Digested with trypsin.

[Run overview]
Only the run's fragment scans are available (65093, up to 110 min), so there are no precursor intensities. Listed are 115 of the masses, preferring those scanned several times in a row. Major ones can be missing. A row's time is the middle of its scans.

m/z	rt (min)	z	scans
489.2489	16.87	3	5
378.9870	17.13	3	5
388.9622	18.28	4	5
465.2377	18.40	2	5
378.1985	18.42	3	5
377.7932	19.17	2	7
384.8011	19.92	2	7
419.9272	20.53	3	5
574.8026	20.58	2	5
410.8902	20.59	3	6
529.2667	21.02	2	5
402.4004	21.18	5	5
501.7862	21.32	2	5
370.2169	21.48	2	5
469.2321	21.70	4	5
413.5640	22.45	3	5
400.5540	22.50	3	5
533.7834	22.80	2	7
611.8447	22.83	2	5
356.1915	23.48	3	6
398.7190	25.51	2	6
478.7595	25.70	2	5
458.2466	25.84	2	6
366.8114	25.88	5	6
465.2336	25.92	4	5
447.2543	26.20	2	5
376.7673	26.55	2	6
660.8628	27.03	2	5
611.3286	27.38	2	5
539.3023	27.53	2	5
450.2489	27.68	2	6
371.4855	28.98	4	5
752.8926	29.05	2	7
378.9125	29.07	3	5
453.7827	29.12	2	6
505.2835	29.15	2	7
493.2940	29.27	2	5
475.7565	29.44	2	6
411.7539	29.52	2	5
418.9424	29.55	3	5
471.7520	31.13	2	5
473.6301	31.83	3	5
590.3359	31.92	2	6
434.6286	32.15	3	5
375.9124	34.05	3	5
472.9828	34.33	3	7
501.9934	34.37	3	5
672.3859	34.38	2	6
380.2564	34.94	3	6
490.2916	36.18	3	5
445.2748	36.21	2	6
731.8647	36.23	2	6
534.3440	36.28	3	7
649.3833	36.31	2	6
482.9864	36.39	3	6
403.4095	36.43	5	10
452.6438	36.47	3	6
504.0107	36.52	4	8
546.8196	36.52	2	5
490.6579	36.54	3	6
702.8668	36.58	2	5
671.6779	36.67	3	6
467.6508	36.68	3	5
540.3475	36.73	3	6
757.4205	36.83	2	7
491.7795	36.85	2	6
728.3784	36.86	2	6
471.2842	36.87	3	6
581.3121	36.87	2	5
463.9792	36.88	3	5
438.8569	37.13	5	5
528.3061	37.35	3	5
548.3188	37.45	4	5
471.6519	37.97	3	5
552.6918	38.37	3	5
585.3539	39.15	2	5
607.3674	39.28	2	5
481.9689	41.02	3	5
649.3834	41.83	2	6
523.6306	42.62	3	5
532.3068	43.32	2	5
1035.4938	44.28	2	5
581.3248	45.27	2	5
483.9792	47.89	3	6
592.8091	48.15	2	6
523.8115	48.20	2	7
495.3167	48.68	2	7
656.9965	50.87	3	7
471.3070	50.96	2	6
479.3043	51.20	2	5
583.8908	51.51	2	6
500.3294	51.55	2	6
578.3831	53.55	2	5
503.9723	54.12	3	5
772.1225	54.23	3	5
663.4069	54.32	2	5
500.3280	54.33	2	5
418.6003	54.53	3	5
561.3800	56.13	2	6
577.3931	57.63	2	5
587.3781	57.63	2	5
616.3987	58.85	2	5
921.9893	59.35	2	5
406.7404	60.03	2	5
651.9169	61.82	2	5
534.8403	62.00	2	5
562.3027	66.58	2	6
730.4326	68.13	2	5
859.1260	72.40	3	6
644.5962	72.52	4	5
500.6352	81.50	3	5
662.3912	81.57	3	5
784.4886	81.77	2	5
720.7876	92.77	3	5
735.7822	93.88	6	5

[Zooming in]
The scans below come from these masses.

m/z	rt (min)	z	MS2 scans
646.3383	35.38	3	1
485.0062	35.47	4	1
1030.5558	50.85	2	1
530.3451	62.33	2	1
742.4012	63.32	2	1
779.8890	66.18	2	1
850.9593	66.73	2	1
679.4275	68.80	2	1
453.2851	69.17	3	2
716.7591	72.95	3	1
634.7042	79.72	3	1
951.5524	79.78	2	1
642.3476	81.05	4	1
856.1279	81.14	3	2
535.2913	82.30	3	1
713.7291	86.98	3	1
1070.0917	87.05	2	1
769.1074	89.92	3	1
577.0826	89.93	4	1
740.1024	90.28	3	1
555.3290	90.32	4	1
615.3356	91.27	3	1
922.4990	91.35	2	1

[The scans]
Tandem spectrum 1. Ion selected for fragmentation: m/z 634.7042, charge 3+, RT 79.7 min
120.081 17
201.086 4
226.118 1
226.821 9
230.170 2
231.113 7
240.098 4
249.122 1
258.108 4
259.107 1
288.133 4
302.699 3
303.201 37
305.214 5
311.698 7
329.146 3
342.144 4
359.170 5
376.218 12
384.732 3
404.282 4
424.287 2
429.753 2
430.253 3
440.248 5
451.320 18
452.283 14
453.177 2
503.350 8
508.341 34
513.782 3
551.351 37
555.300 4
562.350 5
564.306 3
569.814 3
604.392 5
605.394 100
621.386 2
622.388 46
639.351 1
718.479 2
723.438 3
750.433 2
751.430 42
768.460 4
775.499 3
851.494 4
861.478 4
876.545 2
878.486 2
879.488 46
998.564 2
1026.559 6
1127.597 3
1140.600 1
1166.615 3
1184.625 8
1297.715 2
Assigned peaks:
451.320: y1
508.341: y2
605.394: y3
303.201: y3++
718.479: y4
775.499: y5
876.545: y6
452.283: b1
551.351: b2
622.388: b3
751.430: b4
879.488: b5
1026.559: b6
1127.597: b7
1184.625: b8
1297.715: b9
861.478: b5-H2O
1166.615: b8-H2O
424.287: a1
723.438: a4
851.494: a5
998.564: a6
201.086: int. AE
231.113: int. FT-H2O
240.098: int. EQ-H2O
249.122: int. FT
258.108: int. EQ
329.146: int. AEQ
120.081: imm F
305.214: cleaved tag
Best match: (tmtpro)-FVAEQFTGLPGK(tmtpro), probability 0.99

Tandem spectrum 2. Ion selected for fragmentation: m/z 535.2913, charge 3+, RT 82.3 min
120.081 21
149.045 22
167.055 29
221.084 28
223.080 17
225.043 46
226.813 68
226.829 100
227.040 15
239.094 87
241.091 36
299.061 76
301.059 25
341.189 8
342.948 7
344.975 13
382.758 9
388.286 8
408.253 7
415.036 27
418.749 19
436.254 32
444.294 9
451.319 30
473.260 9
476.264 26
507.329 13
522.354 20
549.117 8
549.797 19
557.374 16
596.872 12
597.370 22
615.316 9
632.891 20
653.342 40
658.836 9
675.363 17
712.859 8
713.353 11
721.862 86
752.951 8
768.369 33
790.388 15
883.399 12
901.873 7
Assigned peaks:
653.342: y5
768.369: y6
883.399: y7
418.749: b4++
476.264: b5++
549.797: b6++
615.316: b7++
658.836: b8++
557.374: b2-NH3
120.081: imm F
Best match: (tmtpro)-RIFDDFMSLR, probability 0.99

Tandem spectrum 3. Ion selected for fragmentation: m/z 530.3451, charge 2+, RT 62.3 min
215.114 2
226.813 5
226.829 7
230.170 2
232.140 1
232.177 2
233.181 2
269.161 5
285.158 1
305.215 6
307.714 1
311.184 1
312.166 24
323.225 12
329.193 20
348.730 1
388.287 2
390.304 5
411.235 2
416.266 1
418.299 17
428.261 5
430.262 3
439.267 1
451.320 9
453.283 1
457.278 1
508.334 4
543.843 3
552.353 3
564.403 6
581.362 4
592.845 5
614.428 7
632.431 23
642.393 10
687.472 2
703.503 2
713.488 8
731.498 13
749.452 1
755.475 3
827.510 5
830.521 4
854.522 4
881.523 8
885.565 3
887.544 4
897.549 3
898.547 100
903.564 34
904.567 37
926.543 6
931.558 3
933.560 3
Assigned peaks:
232.140: y2
329.193: y3
428.261: y4
642.393: y6
418.299: b1
632.431: b3
731.498: b4
885.565: b6
215.114: y2-NH3
311.184: y3-H2O
312.166: y3-NH3
411.235: y4-NH3
713.488: b4-H2O
390.304: a1
703.503: a4
305.215: cleaved tag
Best match: (tmtpro)-LLTVPGR, probability 0.98

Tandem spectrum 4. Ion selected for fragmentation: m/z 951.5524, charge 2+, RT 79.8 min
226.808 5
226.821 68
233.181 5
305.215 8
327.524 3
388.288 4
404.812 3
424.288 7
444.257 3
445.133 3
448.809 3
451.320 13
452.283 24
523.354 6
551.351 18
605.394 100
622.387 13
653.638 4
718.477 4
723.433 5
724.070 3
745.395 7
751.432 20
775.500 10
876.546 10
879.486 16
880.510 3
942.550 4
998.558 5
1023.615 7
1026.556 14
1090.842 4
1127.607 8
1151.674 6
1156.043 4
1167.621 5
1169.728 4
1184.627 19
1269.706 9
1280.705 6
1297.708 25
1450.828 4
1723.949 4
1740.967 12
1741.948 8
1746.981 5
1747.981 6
The same neutral mass as scan 1, at another charge and at about the same time. The peaks in common include scan 1's b7, b8, b9, y1, y3, y4, y5 and y6.
Assigned peaks:
451.320: y1
605.394: y3
718.477: y4
775.500: y5
876.546: y6
1023.615: y7
1151.674: y8
1280.705: y9
1450.828: y11
452.283: b1
551.351: b2
622.387: b3
751.432: b4
879.486: b5
1026.556: b6
1127.607: b7
1184.627: b8
1297.708: b9
424.288: a1
523.354: a2
723.433: a4
998.558: a6
942.550: precursor-H2O++
305.215: cleaved tag
Best match: (tmtpro)-FVAEQFTGLPGK(tmtpro), probability 0.99

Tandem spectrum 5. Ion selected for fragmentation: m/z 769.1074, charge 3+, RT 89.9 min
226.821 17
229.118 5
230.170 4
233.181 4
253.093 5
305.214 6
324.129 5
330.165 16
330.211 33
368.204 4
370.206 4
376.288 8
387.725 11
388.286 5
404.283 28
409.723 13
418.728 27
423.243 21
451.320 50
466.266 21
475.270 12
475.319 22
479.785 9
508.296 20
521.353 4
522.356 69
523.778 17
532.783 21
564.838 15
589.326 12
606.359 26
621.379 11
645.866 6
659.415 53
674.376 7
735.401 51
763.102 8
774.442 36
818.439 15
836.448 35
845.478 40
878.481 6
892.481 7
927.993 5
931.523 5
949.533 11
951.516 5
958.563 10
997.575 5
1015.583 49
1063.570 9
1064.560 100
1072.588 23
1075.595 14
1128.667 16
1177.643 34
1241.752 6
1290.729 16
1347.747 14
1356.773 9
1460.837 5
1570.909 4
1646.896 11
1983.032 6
Assigned peaks:
451.320: y1
522.356: y2
659.415: y3
330.211: y3++
774.442: y4
387.725: y4++
845.478: y5
423.243: y5++
958.563: y6
479.785: y6++
1015.583: y7
508.296: y7++
1128.667: y8
564.838: y8++
1241.752: y9
621.379: y9++
1356.773: y10
1570.909: y12
951.516: y15++
404.283: b1
475.319: b2
606.359: b3
735.401: b4
836.448: b5
949.533: b6
1064.560: b7
1177.643: b8
1290.729: b9
1347.747: b10
1460.837: b11
1646.896: b13
892.481: b14++
927.993: b15++
997.575: y7-H2O
818.439: b5-H2O
931.523: b6-H2O
376.288: a1
763.102: precursor-H2O+++
229.118: int. LD
253.093: int. DH
324.129: int. ADH
330.165: int. TLD
305.214: cleaved tag
Best match: (tmtpro)-VAMETLDLLGLADHAK(tmtpro), probability 0.99

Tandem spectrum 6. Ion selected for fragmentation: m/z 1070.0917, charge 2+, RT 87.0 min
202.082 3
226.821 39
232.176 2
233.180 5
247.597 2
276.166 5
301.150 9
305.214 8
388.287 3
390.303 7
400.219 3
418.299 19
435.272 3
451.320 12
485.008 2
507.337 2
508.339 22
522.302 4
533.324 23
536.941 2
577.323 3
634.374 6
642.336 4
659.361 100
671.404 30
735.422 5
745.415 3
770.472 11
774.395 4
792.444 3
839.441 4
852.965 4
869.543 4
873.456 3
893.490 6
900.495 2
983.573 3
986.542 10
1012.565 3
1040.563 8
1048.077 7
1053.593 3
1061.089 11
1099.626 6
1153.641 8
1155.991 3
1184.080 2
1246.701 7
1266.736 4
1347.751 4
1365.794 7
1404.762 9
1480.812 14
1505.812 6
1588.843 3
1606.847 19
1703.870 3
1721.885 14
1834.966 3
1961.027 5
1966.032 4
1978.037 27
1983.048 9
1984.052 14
Assigned peaks:
435.272: y3
522.302: y4
659.361: y5
774.395: y6
873.456: y7
986.542: y8
1099.626: y9
1246.701: y10
1347.751: y11
1404.762: y12
1505.812: y13
1606.847: y14
1721.885: y15
418.299: b1
533.324: b2
634.374: b3
735.422: b4
792.444: b5
893.490: b6
1040.563: b7
1153.641: b8
1266.736: b9
1365.794: b10
1480.812: b11
852.965: b13++
642.336: y5-NH3
1588.843: y14-H2O
1703.870: y15-H2O
900.495: b14-H2O++
390.303: a1
1012.565: a7
1061.089: precursor-H2O++
305.214: cleaved tag
Best match: (tmtpro)-LDTTGTFILVDHSIFR, probability 0.99

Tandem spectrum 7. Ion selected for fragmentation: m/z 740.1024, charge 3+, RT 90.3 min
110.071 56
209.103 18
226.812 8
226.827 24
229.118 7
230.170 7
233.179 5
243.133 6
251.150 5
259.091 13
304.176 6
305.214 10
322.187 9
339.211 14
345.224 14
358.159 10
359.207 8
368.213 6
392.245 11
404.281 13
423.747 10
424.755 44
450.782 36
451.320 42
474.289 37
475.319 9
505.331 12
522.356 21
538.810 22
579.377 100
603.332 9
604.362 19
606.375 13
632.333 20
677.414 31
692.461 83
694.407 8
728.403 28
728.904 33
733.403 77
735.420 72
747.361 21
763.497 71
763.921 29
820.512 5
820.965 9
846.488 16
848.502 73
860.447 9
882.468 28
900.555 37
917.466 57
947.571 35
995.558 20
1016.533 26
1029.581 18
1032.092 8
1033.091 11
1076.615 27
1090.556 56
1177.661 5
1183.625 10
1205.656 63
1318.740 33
Assigned peaks:
451.320: y1
522.356: y2
579.377: y3
692.461: y4
763.497: y5
900.555: y6
450.782: y6++
392.245: b1
505.331: b2
606.375: b3
735.420: b4
848.502: b5
947.571: b6
1076.615: b7
1205.656: b8
1318.740: b9
728.403: b10++
763.921: b11++
820.512: a5
1177.661: a8
209.103: int. HA
229.118: int. VE
243.133: int. EL
251.150: int. IH
259.091: int. EE
322.187: int. IHA
358.159: int. VEE
110.071: imm H
305.214: cleaved tag
728.904: b10++ 13C
Best match: (tmtpro)-SITELVEEIHALGAK(tmtpro), probability 0.99
Probably co-isolated: (tmtpro)-VAEEIEDIVGIDATDAVR, charge 3, m/z 740.39; its peaks: y3 345.224, b2 475.319, b3 604.362, y6 632.333, b4 733.403, y7 747.361, b5 846.488, y8 860.447, y9 917.466, y10 1016.533, b7 1090.556

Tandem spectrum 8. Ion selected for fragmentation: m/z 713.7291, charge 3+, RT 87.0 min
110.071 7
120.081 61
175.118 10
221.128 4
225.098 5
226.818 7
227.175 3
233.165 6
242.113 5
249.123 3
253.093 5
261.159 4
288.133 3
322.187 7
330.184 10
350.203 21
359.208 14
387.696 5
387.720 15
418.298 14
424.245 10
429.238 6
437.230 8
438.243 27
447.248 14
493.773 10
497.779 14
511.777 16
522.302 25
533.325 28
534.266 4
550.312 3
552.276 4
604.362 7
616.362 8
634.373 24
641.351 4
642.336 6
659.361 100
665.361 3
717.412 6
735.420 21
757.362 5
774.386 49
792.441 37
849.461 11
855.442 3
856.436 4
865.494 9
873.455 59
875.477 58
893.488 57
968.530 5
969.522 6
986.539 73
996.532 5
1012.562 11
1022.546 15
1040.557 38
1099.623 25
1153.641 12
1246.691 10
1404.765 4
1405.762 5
The same neutral mass as scan 6, at another charge and at about the same time. Shared peaks include that scan's y4, y5, y6, y7, y8, y9, y10 and y12.
Assigned peaks:
175.118: y1
322.187: y2
522.302: y4
659.361: y5
330.184: y5++
774.386: y6
387.696: y6++
873.455: y7
437.230: y7++
986.539: y8
493.773: y8++
1099.623: y9
550.312: y9++
1246.691: y10
1404.765: y12
418.298: b1
533.325: b2
634.373: b3
735.420: b4
792.441: b5
893.488: b6
1040.557: b7
1153.641: b8
641.351: y5-H2O
642.336: y5-NH3
757.362: y6-NH3
855.442: y7-H2O
856.436: y7-NH3
968.530: y8-H2O
969.522: y8-NH3
665.361: y11-H2O++
616.362: b3-H2O
717.412: b4-H2O
875.477: b6-H2O
1022.546: b7-H2O
865.494: a6
1012.562: a7
221.128: int. TF-CO
225.098: int. HS
227.175: int. IL
233.165: int. FI-CO
249.123: int. TF
253.093: int. DH
261.159: int. FI
110.071: imm H
120.081: imm F
1405.762: y12 13C
Best match: (tmtpro)-LDTTGTFILVDHSIFR, probability 0.99

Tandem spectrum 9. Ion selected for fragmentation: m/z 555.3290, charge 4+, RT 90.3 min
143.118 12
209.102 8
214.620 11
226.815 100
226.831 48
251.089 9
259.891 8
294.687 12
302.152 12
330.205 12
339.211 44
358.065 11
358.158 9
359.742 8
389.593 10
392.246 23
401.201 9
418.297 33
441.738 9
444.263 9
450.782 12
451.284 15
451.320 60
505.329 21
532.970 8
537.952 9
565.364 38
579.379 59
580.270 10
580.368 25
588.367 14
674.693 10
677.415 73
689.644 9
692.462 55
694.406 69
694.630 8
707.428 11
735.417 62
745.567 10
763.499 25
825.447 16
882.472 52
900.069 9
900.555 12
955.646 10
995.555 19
The same neutral mass as scan 7, in a different charge state and at about the same time. Recurring here: scan 7's b2, b4, y1, y3, y4, y5, y6 and y6++.
Assigned peaks:
451.320: y1
579.379: y3
692.462: y4
763.499: y5
900.555: y6
450.782: y6++
392.246: b1
505.329: b2
735.417: b4
588.367: b3-H2O
707.428: a4
358.158: int. VEE
Best match: (tmtpro)-SITELVEEIHALGAK(tmtpro), probability 0.99

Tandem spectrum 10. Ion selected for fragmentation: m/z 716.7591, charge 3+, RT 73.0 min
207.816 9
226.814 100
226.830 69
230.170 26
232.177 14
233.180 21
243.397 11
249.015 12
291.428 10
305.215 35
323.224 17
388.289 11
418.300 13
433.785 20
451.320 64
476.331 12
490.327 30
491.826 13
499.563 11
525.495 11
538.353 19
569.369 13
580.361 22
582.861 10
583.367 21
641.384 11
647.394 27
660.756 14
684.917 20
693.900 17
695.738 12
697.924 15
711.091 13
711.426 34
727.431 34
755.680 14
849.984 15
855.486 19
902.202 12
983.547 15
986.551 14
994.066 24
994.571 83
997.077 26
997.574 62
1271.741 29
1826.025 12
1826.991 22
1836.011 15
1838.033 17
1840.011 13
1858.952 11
Assigned peaks:
451.320: y1
580.361: y2
727.431: y3
855.486: y4
983.547: y5
433.785: b2++
490.327: b3++
583.367: b4++
647.394: b5++
711.426: b6++
711.091: precursor-NH3+++
305.215: cleaved tag
Best match: (tmtpro)-K(tmtpro)ELWQQFEK(tmtpro), probability 0.99

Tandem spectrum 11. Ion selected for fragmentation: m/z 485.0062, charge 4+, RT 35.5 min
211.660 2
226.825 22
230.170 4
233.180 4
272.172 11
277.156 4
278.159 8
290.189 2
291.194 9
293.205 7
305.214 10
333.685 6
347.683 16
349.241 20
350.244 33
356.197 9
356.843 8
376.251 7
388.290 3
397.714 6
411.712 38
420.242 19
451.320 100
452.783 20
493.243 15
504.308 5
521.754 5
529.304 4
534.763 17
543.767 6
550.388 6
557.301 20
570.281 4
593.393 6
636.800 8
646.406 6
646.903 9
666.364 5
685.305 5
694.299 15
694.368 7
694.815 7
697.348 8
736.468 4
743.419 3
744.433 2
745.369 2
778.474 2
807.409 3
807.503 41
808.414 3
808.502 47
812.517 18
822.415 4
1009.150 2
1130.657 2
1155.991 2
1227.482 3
Assigned peaks:
451.320: y1
550.388: y2
420.242: b1
557.301: b2
347.683: b3++
822.415: b4
411.712: b4++
493.243: b5++
543.767: b6++
636.800: b8++
534.763: b6-H2O++
570.281: b7-H2O++
685.305: b9-H2O++
529.304: a2
666.364: a3
305.214: cleaved tag
Best match: (tmtpro)-DHHQYTADDVK(tmtpro), probability 0.99

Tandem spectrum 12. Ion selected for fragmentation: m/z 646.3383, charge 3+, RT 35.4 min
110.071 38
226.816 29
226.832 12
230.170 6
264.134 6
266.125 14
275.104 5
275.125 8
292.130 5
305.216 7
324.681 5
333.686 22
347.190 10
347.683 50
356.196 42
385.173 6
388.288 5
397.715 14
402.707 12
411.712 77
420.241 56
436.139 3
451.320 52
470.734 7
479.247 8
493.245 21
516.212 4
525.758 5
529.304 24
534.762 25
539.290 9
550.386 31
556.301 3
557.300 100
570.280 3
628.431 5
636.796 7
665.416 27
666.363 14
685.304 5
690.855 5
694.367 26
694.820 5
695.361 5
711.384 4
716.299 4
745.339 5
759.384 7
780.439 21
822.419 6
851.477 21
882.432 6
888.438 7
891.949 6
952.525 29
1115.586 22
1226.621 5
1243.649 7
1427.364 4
Same neutral mass as scan 11, at another charge and at about the same time. Recurring here: that scan's b2, b3++, b4, b4++, b5++, b8++, y1 and y2.
Assigned peaks:
451.320: y1
550.386: y2
665.416: y3
780.439: y4
851.477: y5
952.525: y6
1115.586: y7
1243.649: y8
690.855: y9++
759.384: y10++
420.241: b1
557.300: b2
694.367: b3
347.683: b3++
822.419: b4
411.712: b4++
493.245: b5++
636.796: b8++
1226.621: y8-NH3
539.290: b2-H2O
402.707: b4-H2O++
534.762: b6-H2O++
570.280: b7-H2O++
685.304: b9-H2O++
529.304: a2
666.363: a3
264.134: int. QY-CO
266.125: int. HQ
275.125: int. HH
292.130: int. QY
110.071: imm H
305.216: cleaved tag
Best match: (tmtpro)-DHHQYTADDVK(tmtpro), probability 0.99

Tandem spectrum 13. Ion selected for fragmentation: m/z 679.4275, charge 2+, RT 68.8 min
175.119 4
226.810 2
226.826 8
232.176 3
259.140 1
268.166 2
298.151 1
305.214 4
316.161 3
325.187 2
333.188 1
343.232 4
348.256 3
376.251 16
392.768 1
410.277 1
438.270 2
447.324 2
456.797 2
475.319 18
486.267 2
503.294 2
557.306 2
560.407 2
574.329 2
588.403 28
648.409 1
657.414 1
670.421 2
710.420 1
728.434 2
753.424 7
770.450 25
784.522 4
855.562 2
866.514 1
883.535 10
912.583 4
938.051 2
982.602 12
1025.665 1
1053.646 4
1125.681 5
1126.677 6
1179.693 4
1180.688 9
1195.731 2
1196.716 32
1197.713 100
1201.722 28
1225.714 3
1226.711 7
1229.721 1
Assigned peaks:
175.119: y1
333.188: y3
503.294: y5
574.329: y6
770.450: y8
883.535: y9
982.602: y10
376.251: b1
475.319: b2
588.403: b3
784.522: b5
855.562: b6
912.583: b7
1025.665: b8
259.140: y2-NH3
316.161: y3-NH3
486.267: y5-NH3
557.306: y6-NH3
753.424: y8-NH3
866.514: y9-NH3
348.256: a1
447.324: a2
560.407: a3
670.421: precursor-H2O++
268.166: int. PVA
325.187: int. PVAG
438.270: int. PVAGL
305.214: cleaved tag
Best match: (tmtpro)-AVIPVAGLGTR, probability 0.99

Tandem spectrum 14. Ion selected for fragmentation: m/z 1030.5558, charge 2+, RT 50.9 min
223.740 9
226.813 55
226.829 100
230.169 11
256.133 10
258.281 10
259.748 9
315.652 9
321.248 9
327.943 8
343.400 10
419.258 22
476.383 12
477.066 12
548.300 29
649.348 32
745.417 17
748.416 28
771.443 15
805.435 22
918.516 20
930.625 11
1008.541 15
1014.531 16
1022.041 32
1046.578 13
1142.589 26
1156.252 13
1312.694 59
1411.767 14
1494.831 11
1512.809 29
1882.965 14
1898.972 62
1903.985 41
Assigned peaks:
771.443: y6
1014.531: y8
1142.589: y9
1312.694: y11
1411.767: y12
1512.809: y13
419.258: b1
548.300: b2
649.348: b3
748.416: b4
805.435: b5
918.516: b6
1046.578: b7
1022.041: precursor-NH3++
Best match: (tmtpro)-NETVGIQNEQVQQIR, probability 0.99

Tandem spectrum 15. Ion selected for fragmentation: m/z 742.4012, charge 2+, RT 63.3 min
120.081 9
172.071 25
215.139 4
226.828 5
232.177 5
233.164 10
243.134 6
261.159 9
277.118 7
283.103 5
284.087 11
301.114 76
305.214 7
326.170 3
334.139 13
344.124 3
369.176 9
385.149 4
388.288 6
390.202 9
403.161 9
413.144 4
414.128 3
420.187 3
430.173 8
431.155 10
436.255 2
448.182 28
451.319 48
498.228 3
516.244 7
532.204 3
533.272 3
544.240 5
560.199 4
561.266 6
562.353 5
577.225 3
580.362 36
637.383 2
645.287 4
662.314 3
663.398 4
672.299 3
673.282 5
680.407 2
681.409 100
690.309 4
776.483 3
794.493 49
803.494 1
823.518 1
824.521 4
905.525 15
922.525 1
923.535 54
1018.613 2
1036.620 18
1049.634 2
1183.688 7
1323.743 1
Assigned peaks:
451.319: y1
580.362: y2
681.409: y3
794.493: y4
923.535: y5
1036.620: y6
1183.688: y7
172.071: b2
301.114: b3
448.182: b4
561.266: b5
690.309: b6
562.353: y2-H2O
663.398: y3-H2O
776.483: y4-H2O
905.525: y5-H2O
1018.613: y6-H2O
283.103: b3-H2O
284.087: b3-NH3
430.173: b4-H2O
431.155: b4-NH3
544.240: b5-NH3
672.299: b6-H2O
673.282: b6-NH3
420.187: a4
533.272: a5
662.314: a6
215.139: int. IT
233.164: int. FI-CO
243.134: int. IE
261.159: int. FI
277.118: int. EF
334.139: int. GEF
390.202: int. EFI
120.081: imm F
305.214: cleaved tag
Best match: NGEFIEITEK(tmtpro), probability 0.99

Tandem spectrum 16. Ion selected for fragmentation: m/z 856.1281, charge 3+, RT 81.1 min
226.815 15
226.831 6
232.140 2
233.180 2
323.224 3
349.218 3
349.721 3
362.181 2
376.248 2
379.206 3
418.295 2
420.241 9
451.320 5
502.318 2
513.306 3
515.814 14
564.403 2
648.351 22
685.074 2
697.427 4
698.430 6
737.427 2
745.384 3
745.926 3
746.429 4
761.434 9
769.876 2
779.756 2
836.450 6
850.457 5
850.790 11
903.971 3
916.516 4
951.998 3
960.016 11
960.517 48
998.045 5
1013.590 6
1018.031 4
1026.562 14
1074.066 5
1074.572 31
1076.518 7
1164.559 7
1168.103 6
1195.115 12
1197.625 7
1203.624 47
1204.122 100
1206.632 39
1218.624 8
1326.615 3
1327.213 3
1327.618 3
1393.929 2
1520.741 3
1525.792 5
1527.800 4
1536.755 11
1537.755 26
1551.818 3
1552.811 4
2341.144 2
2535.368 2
Assigned peaks:
232.140: y2
379.206: y3
1076.518: y10
1326.615: y12
1536.755: y14
960.016: y17++
1074.066: y19++
420.241: b1
648.351: b3
761.434: b4
515.814: b6++
745.926: b10++
362.181: y3-NH3
1013.590: b6-NH3
850.457: precursor-NH3+++
746.429: b10++ 13C
850.790: precursor-NH3+++ 13C
1327.618: y12 13C
Best match: (tmtpro)-DLDLLRPIYSPTAAYGHFGR, probability 0.90

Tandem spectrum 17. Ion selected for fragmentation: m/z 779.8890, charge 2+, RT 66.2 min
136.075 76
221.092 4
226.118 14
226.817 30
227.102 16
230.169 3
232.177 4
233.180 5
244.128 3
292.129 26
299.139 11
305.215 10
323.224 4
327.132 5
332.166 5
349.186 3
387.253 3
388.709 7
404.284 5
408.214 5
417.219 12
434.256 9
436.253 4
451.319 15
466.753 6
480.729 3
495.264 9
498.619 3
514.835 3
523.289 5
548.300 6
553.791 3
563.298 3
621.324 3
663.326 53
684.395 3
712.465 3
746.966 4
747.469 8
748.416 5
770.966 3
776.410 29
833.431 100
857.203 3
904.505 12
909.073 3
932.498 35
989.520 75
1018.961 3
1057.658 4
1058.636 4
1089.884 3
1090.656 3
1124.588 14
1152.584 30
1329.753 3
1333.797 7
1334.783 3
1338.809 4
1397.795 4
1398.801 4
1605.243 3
Assigned peaks:
244.128: y2
434.256: b1
548.300: b2
663.326: b3
776.410: b4
833.431: b5
932.498: b6
989.520: b7
1152.584: b8
226.118: y2-H2O
227.102: y2-NH3
748.416: a4
904.505: a6
1124.588: a8
221.092: int. GY
292.129: int. YQ
299.139: int. YY-CO
327.132: int. YY
136.075: imm Y
305.215: cleaved tag
Best match: (tmtpro)-ENDLGVGYYQP, probability 0.99

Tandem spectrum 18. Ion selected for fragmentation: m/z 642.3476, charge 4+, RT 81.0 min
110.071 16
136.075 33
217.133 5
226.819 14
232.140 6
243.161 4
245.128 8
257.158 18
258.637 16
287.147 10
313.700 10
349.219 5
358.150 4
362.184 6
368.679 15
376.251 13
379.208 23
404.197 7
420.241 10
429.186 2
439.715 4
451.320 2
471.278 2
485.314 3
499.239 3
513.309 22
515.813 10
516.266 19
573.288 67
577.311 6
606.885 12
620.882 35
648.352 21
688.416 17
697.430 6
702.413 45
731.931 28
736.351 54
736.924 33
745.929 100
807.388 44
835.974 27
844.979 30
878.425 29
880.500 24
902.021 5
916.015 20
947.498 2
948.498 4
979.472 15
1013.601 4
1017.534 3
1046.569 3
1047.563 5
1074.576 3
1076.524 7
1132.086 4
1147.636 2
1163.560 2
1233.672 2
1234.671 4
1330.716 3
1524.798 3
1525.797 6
Same neutral mass as scan 16, at another charge and at about the same time. The peaks in common include scan 16's b1, b3, b6++, b10++, y2, y3 and y10.
Assigned peaks:
232.140: y2
379.208: y3
516.266: y4
258.637: y4++
573.288: y5
287.147: y5++
736.351: y6
368.679: y6++
807.388: y7
404.197: y7++
878.425: y8
439.715: y8++
979.472: y9
1076.524: y10
1163.560: y11
1017.534: y18++
420.241: b1
648.352: b3
515.813: b6++
620.882: b8++
702.413: b9++
745.929: b10++
844.979: b12++
880.500: b13++
916.015: b14++
362.184: y3-NH3
499.239: y4-NH3
1013.601: b6-NH3
736.924: b10-H2O++
835.974: b12-H2O++
358.150: int. YGH
429.186: int. AYGH
110.071: imm H
136.075: imm Y
Best match: (tmtpro)-DLDLLRPIYSPTAAYGHFGR, probability 0.99
Probably co-isolated: (tmtpro)-AHLAPFVPGHSVVQIEGMLTR, charge 4, m/z 641.61; its peaks: b2 513.309, y5 577.311, b4 697.430, y8 947.498, y9 1046.569

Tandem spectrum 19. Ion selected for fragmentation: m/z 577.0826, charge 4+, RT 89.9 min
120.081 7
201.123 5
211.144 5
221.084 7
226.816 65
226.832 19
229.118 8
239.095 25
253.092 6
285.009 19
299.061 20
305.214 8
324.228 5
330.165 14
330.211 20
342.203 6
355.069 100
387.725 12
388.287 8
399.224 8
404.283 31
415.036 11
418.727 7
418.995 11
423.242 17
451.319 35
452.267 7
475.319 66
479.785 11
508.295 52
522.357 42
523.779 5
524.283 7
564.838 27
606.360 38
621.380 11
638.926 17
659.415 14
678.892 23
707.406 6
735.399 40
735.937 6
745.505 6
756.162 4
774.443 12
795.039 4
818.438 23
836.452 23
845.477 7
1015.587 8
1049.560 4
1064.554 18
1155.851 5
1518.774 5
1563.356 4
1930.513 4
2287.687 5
Same neutral mass as scan 5, at another charge and at about the same time. Shared peaks include that scan's y4++, y5, y5++, y6++, y7, y7++, y8++ and y9++.
Assigned peaks:
451.319: y1
522.357: y2
659.415: y3
330.211: y3++
774.443: y4
387.725: y4++
845.477: y5
423.242: y5++
479.785: y6++
1015.587: y7
508.295: y7++
564.838: y8++
621.380: y9++
678.892: y10++
404.283: b1
475.319: b2
606.360: b3
735.399: b4
836.452: b5
1064.554: b7
818.438: b5-H2O
707.406: a4
201.123: int. LD-CO
229.118: int. LD
253.092: int. DH
330.165: int. TLD
342.203: int. LDL
399.224: int. DLLG
305.214: cleaved tag
Best match: (tmtpro)-VAMETLDLLGLADHAK(tmtpro), probability 0.99

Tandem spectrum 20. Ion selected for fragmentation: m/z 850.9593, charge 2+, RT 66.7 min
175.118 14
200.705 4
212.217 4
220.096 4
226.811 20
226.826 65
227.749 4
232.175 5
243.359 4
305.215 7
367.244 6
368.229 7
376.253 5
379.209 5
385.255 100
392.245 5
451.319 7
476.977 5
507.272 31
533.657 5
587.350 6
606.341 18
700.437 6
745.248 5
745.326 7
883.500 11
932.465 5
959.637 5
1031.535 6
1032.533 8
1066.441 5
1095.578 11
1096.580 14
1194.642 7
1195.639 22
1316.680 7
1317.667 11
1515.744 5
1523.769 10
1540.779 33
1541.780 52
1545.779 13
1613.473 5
Assigned peaks:
175.118: y1
385.255: y3
883.500: y8
1095.578: y10
1194.642: y11
392.245: b1
507.272: b2
606.341: b3
932.465: b6
1031.535: b7
1316.680: b10
367.244: y3-H2O
368.229: y3-NH3
305.215: cleaved tag
1032.533: b7 13C
1096.580: y10 13C
Best match: (tmtpro)-SDVPDNVIGDPLR, probability 0.99

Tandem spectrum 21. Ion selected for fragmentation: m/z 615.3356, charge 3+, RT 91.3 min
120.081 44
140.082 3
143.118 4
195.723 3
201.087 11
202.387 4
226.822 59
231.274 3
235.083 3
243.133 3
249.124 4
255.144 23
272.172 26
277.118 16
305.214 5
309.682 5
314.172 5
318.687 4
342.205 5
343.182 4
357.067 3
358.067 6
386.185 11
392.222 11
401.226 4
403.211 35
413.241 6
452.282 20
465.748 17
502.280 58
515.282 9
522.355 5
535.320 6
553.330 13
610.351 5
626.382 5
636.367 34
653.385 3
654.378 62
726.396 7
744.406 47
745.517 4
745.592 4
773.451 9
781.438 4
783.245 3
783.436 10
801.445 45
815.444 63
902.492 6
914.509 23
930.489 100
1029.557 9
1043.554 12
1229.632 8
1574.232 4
Assigned peaks:
272.172: y2
403.211: y3
502.280: y4
744.406: y6
815.444: y7
914.509: y8
1043.554: y9
452.282: b1
553.330: b2
654.378: b3
801.445: b4
930.489: b5
1029.557: b6
1229.632: b8
255.144: y2-NH3
386.185: y3-NH3
243.133: y4-NH3++
726.396: y6-H2O
535.320: b2-H2O
636.367: b3-H2O
783.436: b4-H2O
626.382: a3
773.451: a4
902.492: a5
201.087: int. AE
249.124: int. TF
277.118: int. FE
314.172: int. AEL
342.205: int. ELV
413.241: int. VAEL
120.081: imm F
305.214: cleaved tag
Best match: (tmtpro)-FTTFEVAELVMPR, probability 0.99

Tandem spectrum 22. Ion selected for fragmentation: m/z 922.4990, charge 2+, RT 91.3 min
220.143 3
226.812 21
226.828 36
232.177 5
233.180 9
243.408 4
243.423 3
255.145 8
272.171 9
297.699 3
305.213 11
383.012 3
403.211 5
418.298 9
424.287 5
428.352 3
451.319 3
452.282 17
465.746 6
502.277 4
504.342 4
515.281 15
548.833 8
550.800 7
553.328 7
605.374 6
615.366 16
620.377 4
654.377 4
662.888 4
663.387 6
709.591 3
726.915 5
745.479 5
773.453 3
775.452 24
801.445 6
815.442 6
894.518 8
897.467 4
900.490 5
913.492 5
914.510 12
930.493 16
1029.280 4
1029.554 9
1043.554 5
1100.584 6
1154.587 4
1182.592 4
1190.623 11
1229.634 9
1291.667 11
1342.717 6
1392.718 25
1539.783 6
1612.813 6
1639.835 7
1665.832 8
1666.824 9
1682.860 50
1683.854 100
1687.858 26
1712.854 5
The same neutral mass as scan 21, in a different charge state and at about the same time. Recurring here: scan 21's b6, b8, y2, y3, y4, y7, y8 and y9.
Assigned peaks:
272.171: y2
403.211: y3
502.277: y4
615.366: y5
815.442: y7
914.510: y8
1043.554: y9
1190.623: y10
1291.667: y11
1392.718: y12
452.282: b1
553.328: b2
654.377: b3
801.445: b4
930.493: b5
1029.554: b6
1100.584: b7
1229.634: b8
1342.717: b9
255.145: y2-NH3
424.287: a1
773.453: a4
913.492: precursor-H2O++
305.213: cleaved tag
Best match: (tmtpro)-FTTFEVAELVMPR, probability 0.99

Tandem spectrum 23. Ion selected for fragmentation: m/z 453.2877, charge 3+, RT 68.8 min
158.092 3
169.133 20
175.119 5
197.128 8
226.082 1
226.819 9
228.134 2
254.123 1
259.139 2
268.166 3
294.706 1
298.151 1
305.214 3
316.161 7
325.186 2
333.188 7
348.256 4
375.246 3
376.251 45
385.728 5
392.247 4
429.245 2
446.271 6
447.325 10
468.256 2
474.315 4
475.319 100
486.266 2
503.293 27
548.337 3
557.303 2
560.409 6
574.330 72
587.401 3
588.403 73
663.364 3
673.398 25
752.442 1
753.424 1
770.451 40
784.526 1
The same neutral mass as scan 13, in a different charge state and at about the same time. The peaks in common include that scan's b2, b3, b5, y1, y3, y5, y6 and y8.
Assigned peaks:
175.119: y1
333.188: y3
446.271: y4
503.293: y5
574.330: y6
673.398: y7
770.451: y8
385.728: y8++
376.251: b1
475.319: b2
588.403: b3
784.526: b5
158.092: y1-NH3
259.139: y2-NH3
316.161: y3-NH3
429.245: y4-NH3
486.266: y5-NH3
557.303: y6-NH3
752.442: y8-H2O
753.424: y8-NH3
348.256: a1
447.325: a2
560.409: a3
169.133: int. PV-CO
197.128: int. PV
228.134: int. VAG
268.166: int. PVA
325.186: int. PVAG
305.214: cleaved tag
Best match: (tmtpro)-AVIPVAGLGTR, probability 0.99

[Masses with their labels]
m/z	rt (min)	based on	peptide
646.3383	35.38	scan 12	(tmtpro)-DHHQYTADDVK(tmtpro)
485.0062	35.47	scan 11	(tmtpro)-DHHQYTADDVK(tmtpro)
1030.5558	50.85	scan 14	(tmtpro)-NETVGIQNEQVQQIR
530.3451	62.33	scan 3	(tmtpro)-LLTVPGR
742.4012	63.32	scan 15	NGEFIEITEK(tmtpro)
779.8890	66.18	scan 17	(tmtpro)-ENDLGVGYYQP
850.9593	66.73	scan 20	(tmtpro)-SDVPDNVIGDPLR
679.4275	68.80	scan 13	(tmtpro)-AVIPVAGLGTR
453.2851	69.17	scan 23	(tmtpro)-AVIPVAGLGTR
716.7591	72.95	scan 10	(tmtpro)-K(tmtpro)ELWQQFEK(tmtpro)
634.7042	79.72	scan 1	(tmtpro)-FVAEQFTGLPGK(tmtpro)
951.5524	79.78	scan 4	(tmtpro)-FVAEQFTGLPGK(tmtpro)
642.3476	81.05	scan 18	(tmtpro)-DLDLLRPIYSPTAAYGHFGR
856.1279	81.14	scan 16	(tmtpro)-DLDLLRPIYSPTAAYGHFGR
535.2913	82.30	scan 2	(tmtpro)-RIFDDFMSLR
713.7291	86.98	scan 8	(tmtpro)-LDTTGTFILVDHSIFR
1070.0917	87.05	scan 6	(tmtpro)-LDTTGTFILVDHSIFR
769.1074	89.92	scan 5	(tmtpro)-VAMETLDLLGLADHAK(tmtpro)
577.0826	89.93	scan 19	(tmtpro)-VAMETLDLLGLADHAK(tmtpro)
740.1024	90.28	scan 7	(tmtpro)-SITELVEEIHALGAK(tmtpro)
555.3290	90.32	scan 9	(tmtpro)-SITELVEEIHALGAK(tmtpro)
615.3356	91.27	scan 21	(tmtpro)-FTTFEVAELVMPR
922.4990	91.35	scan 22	(tmtpro)-FTTFEVAELVMPR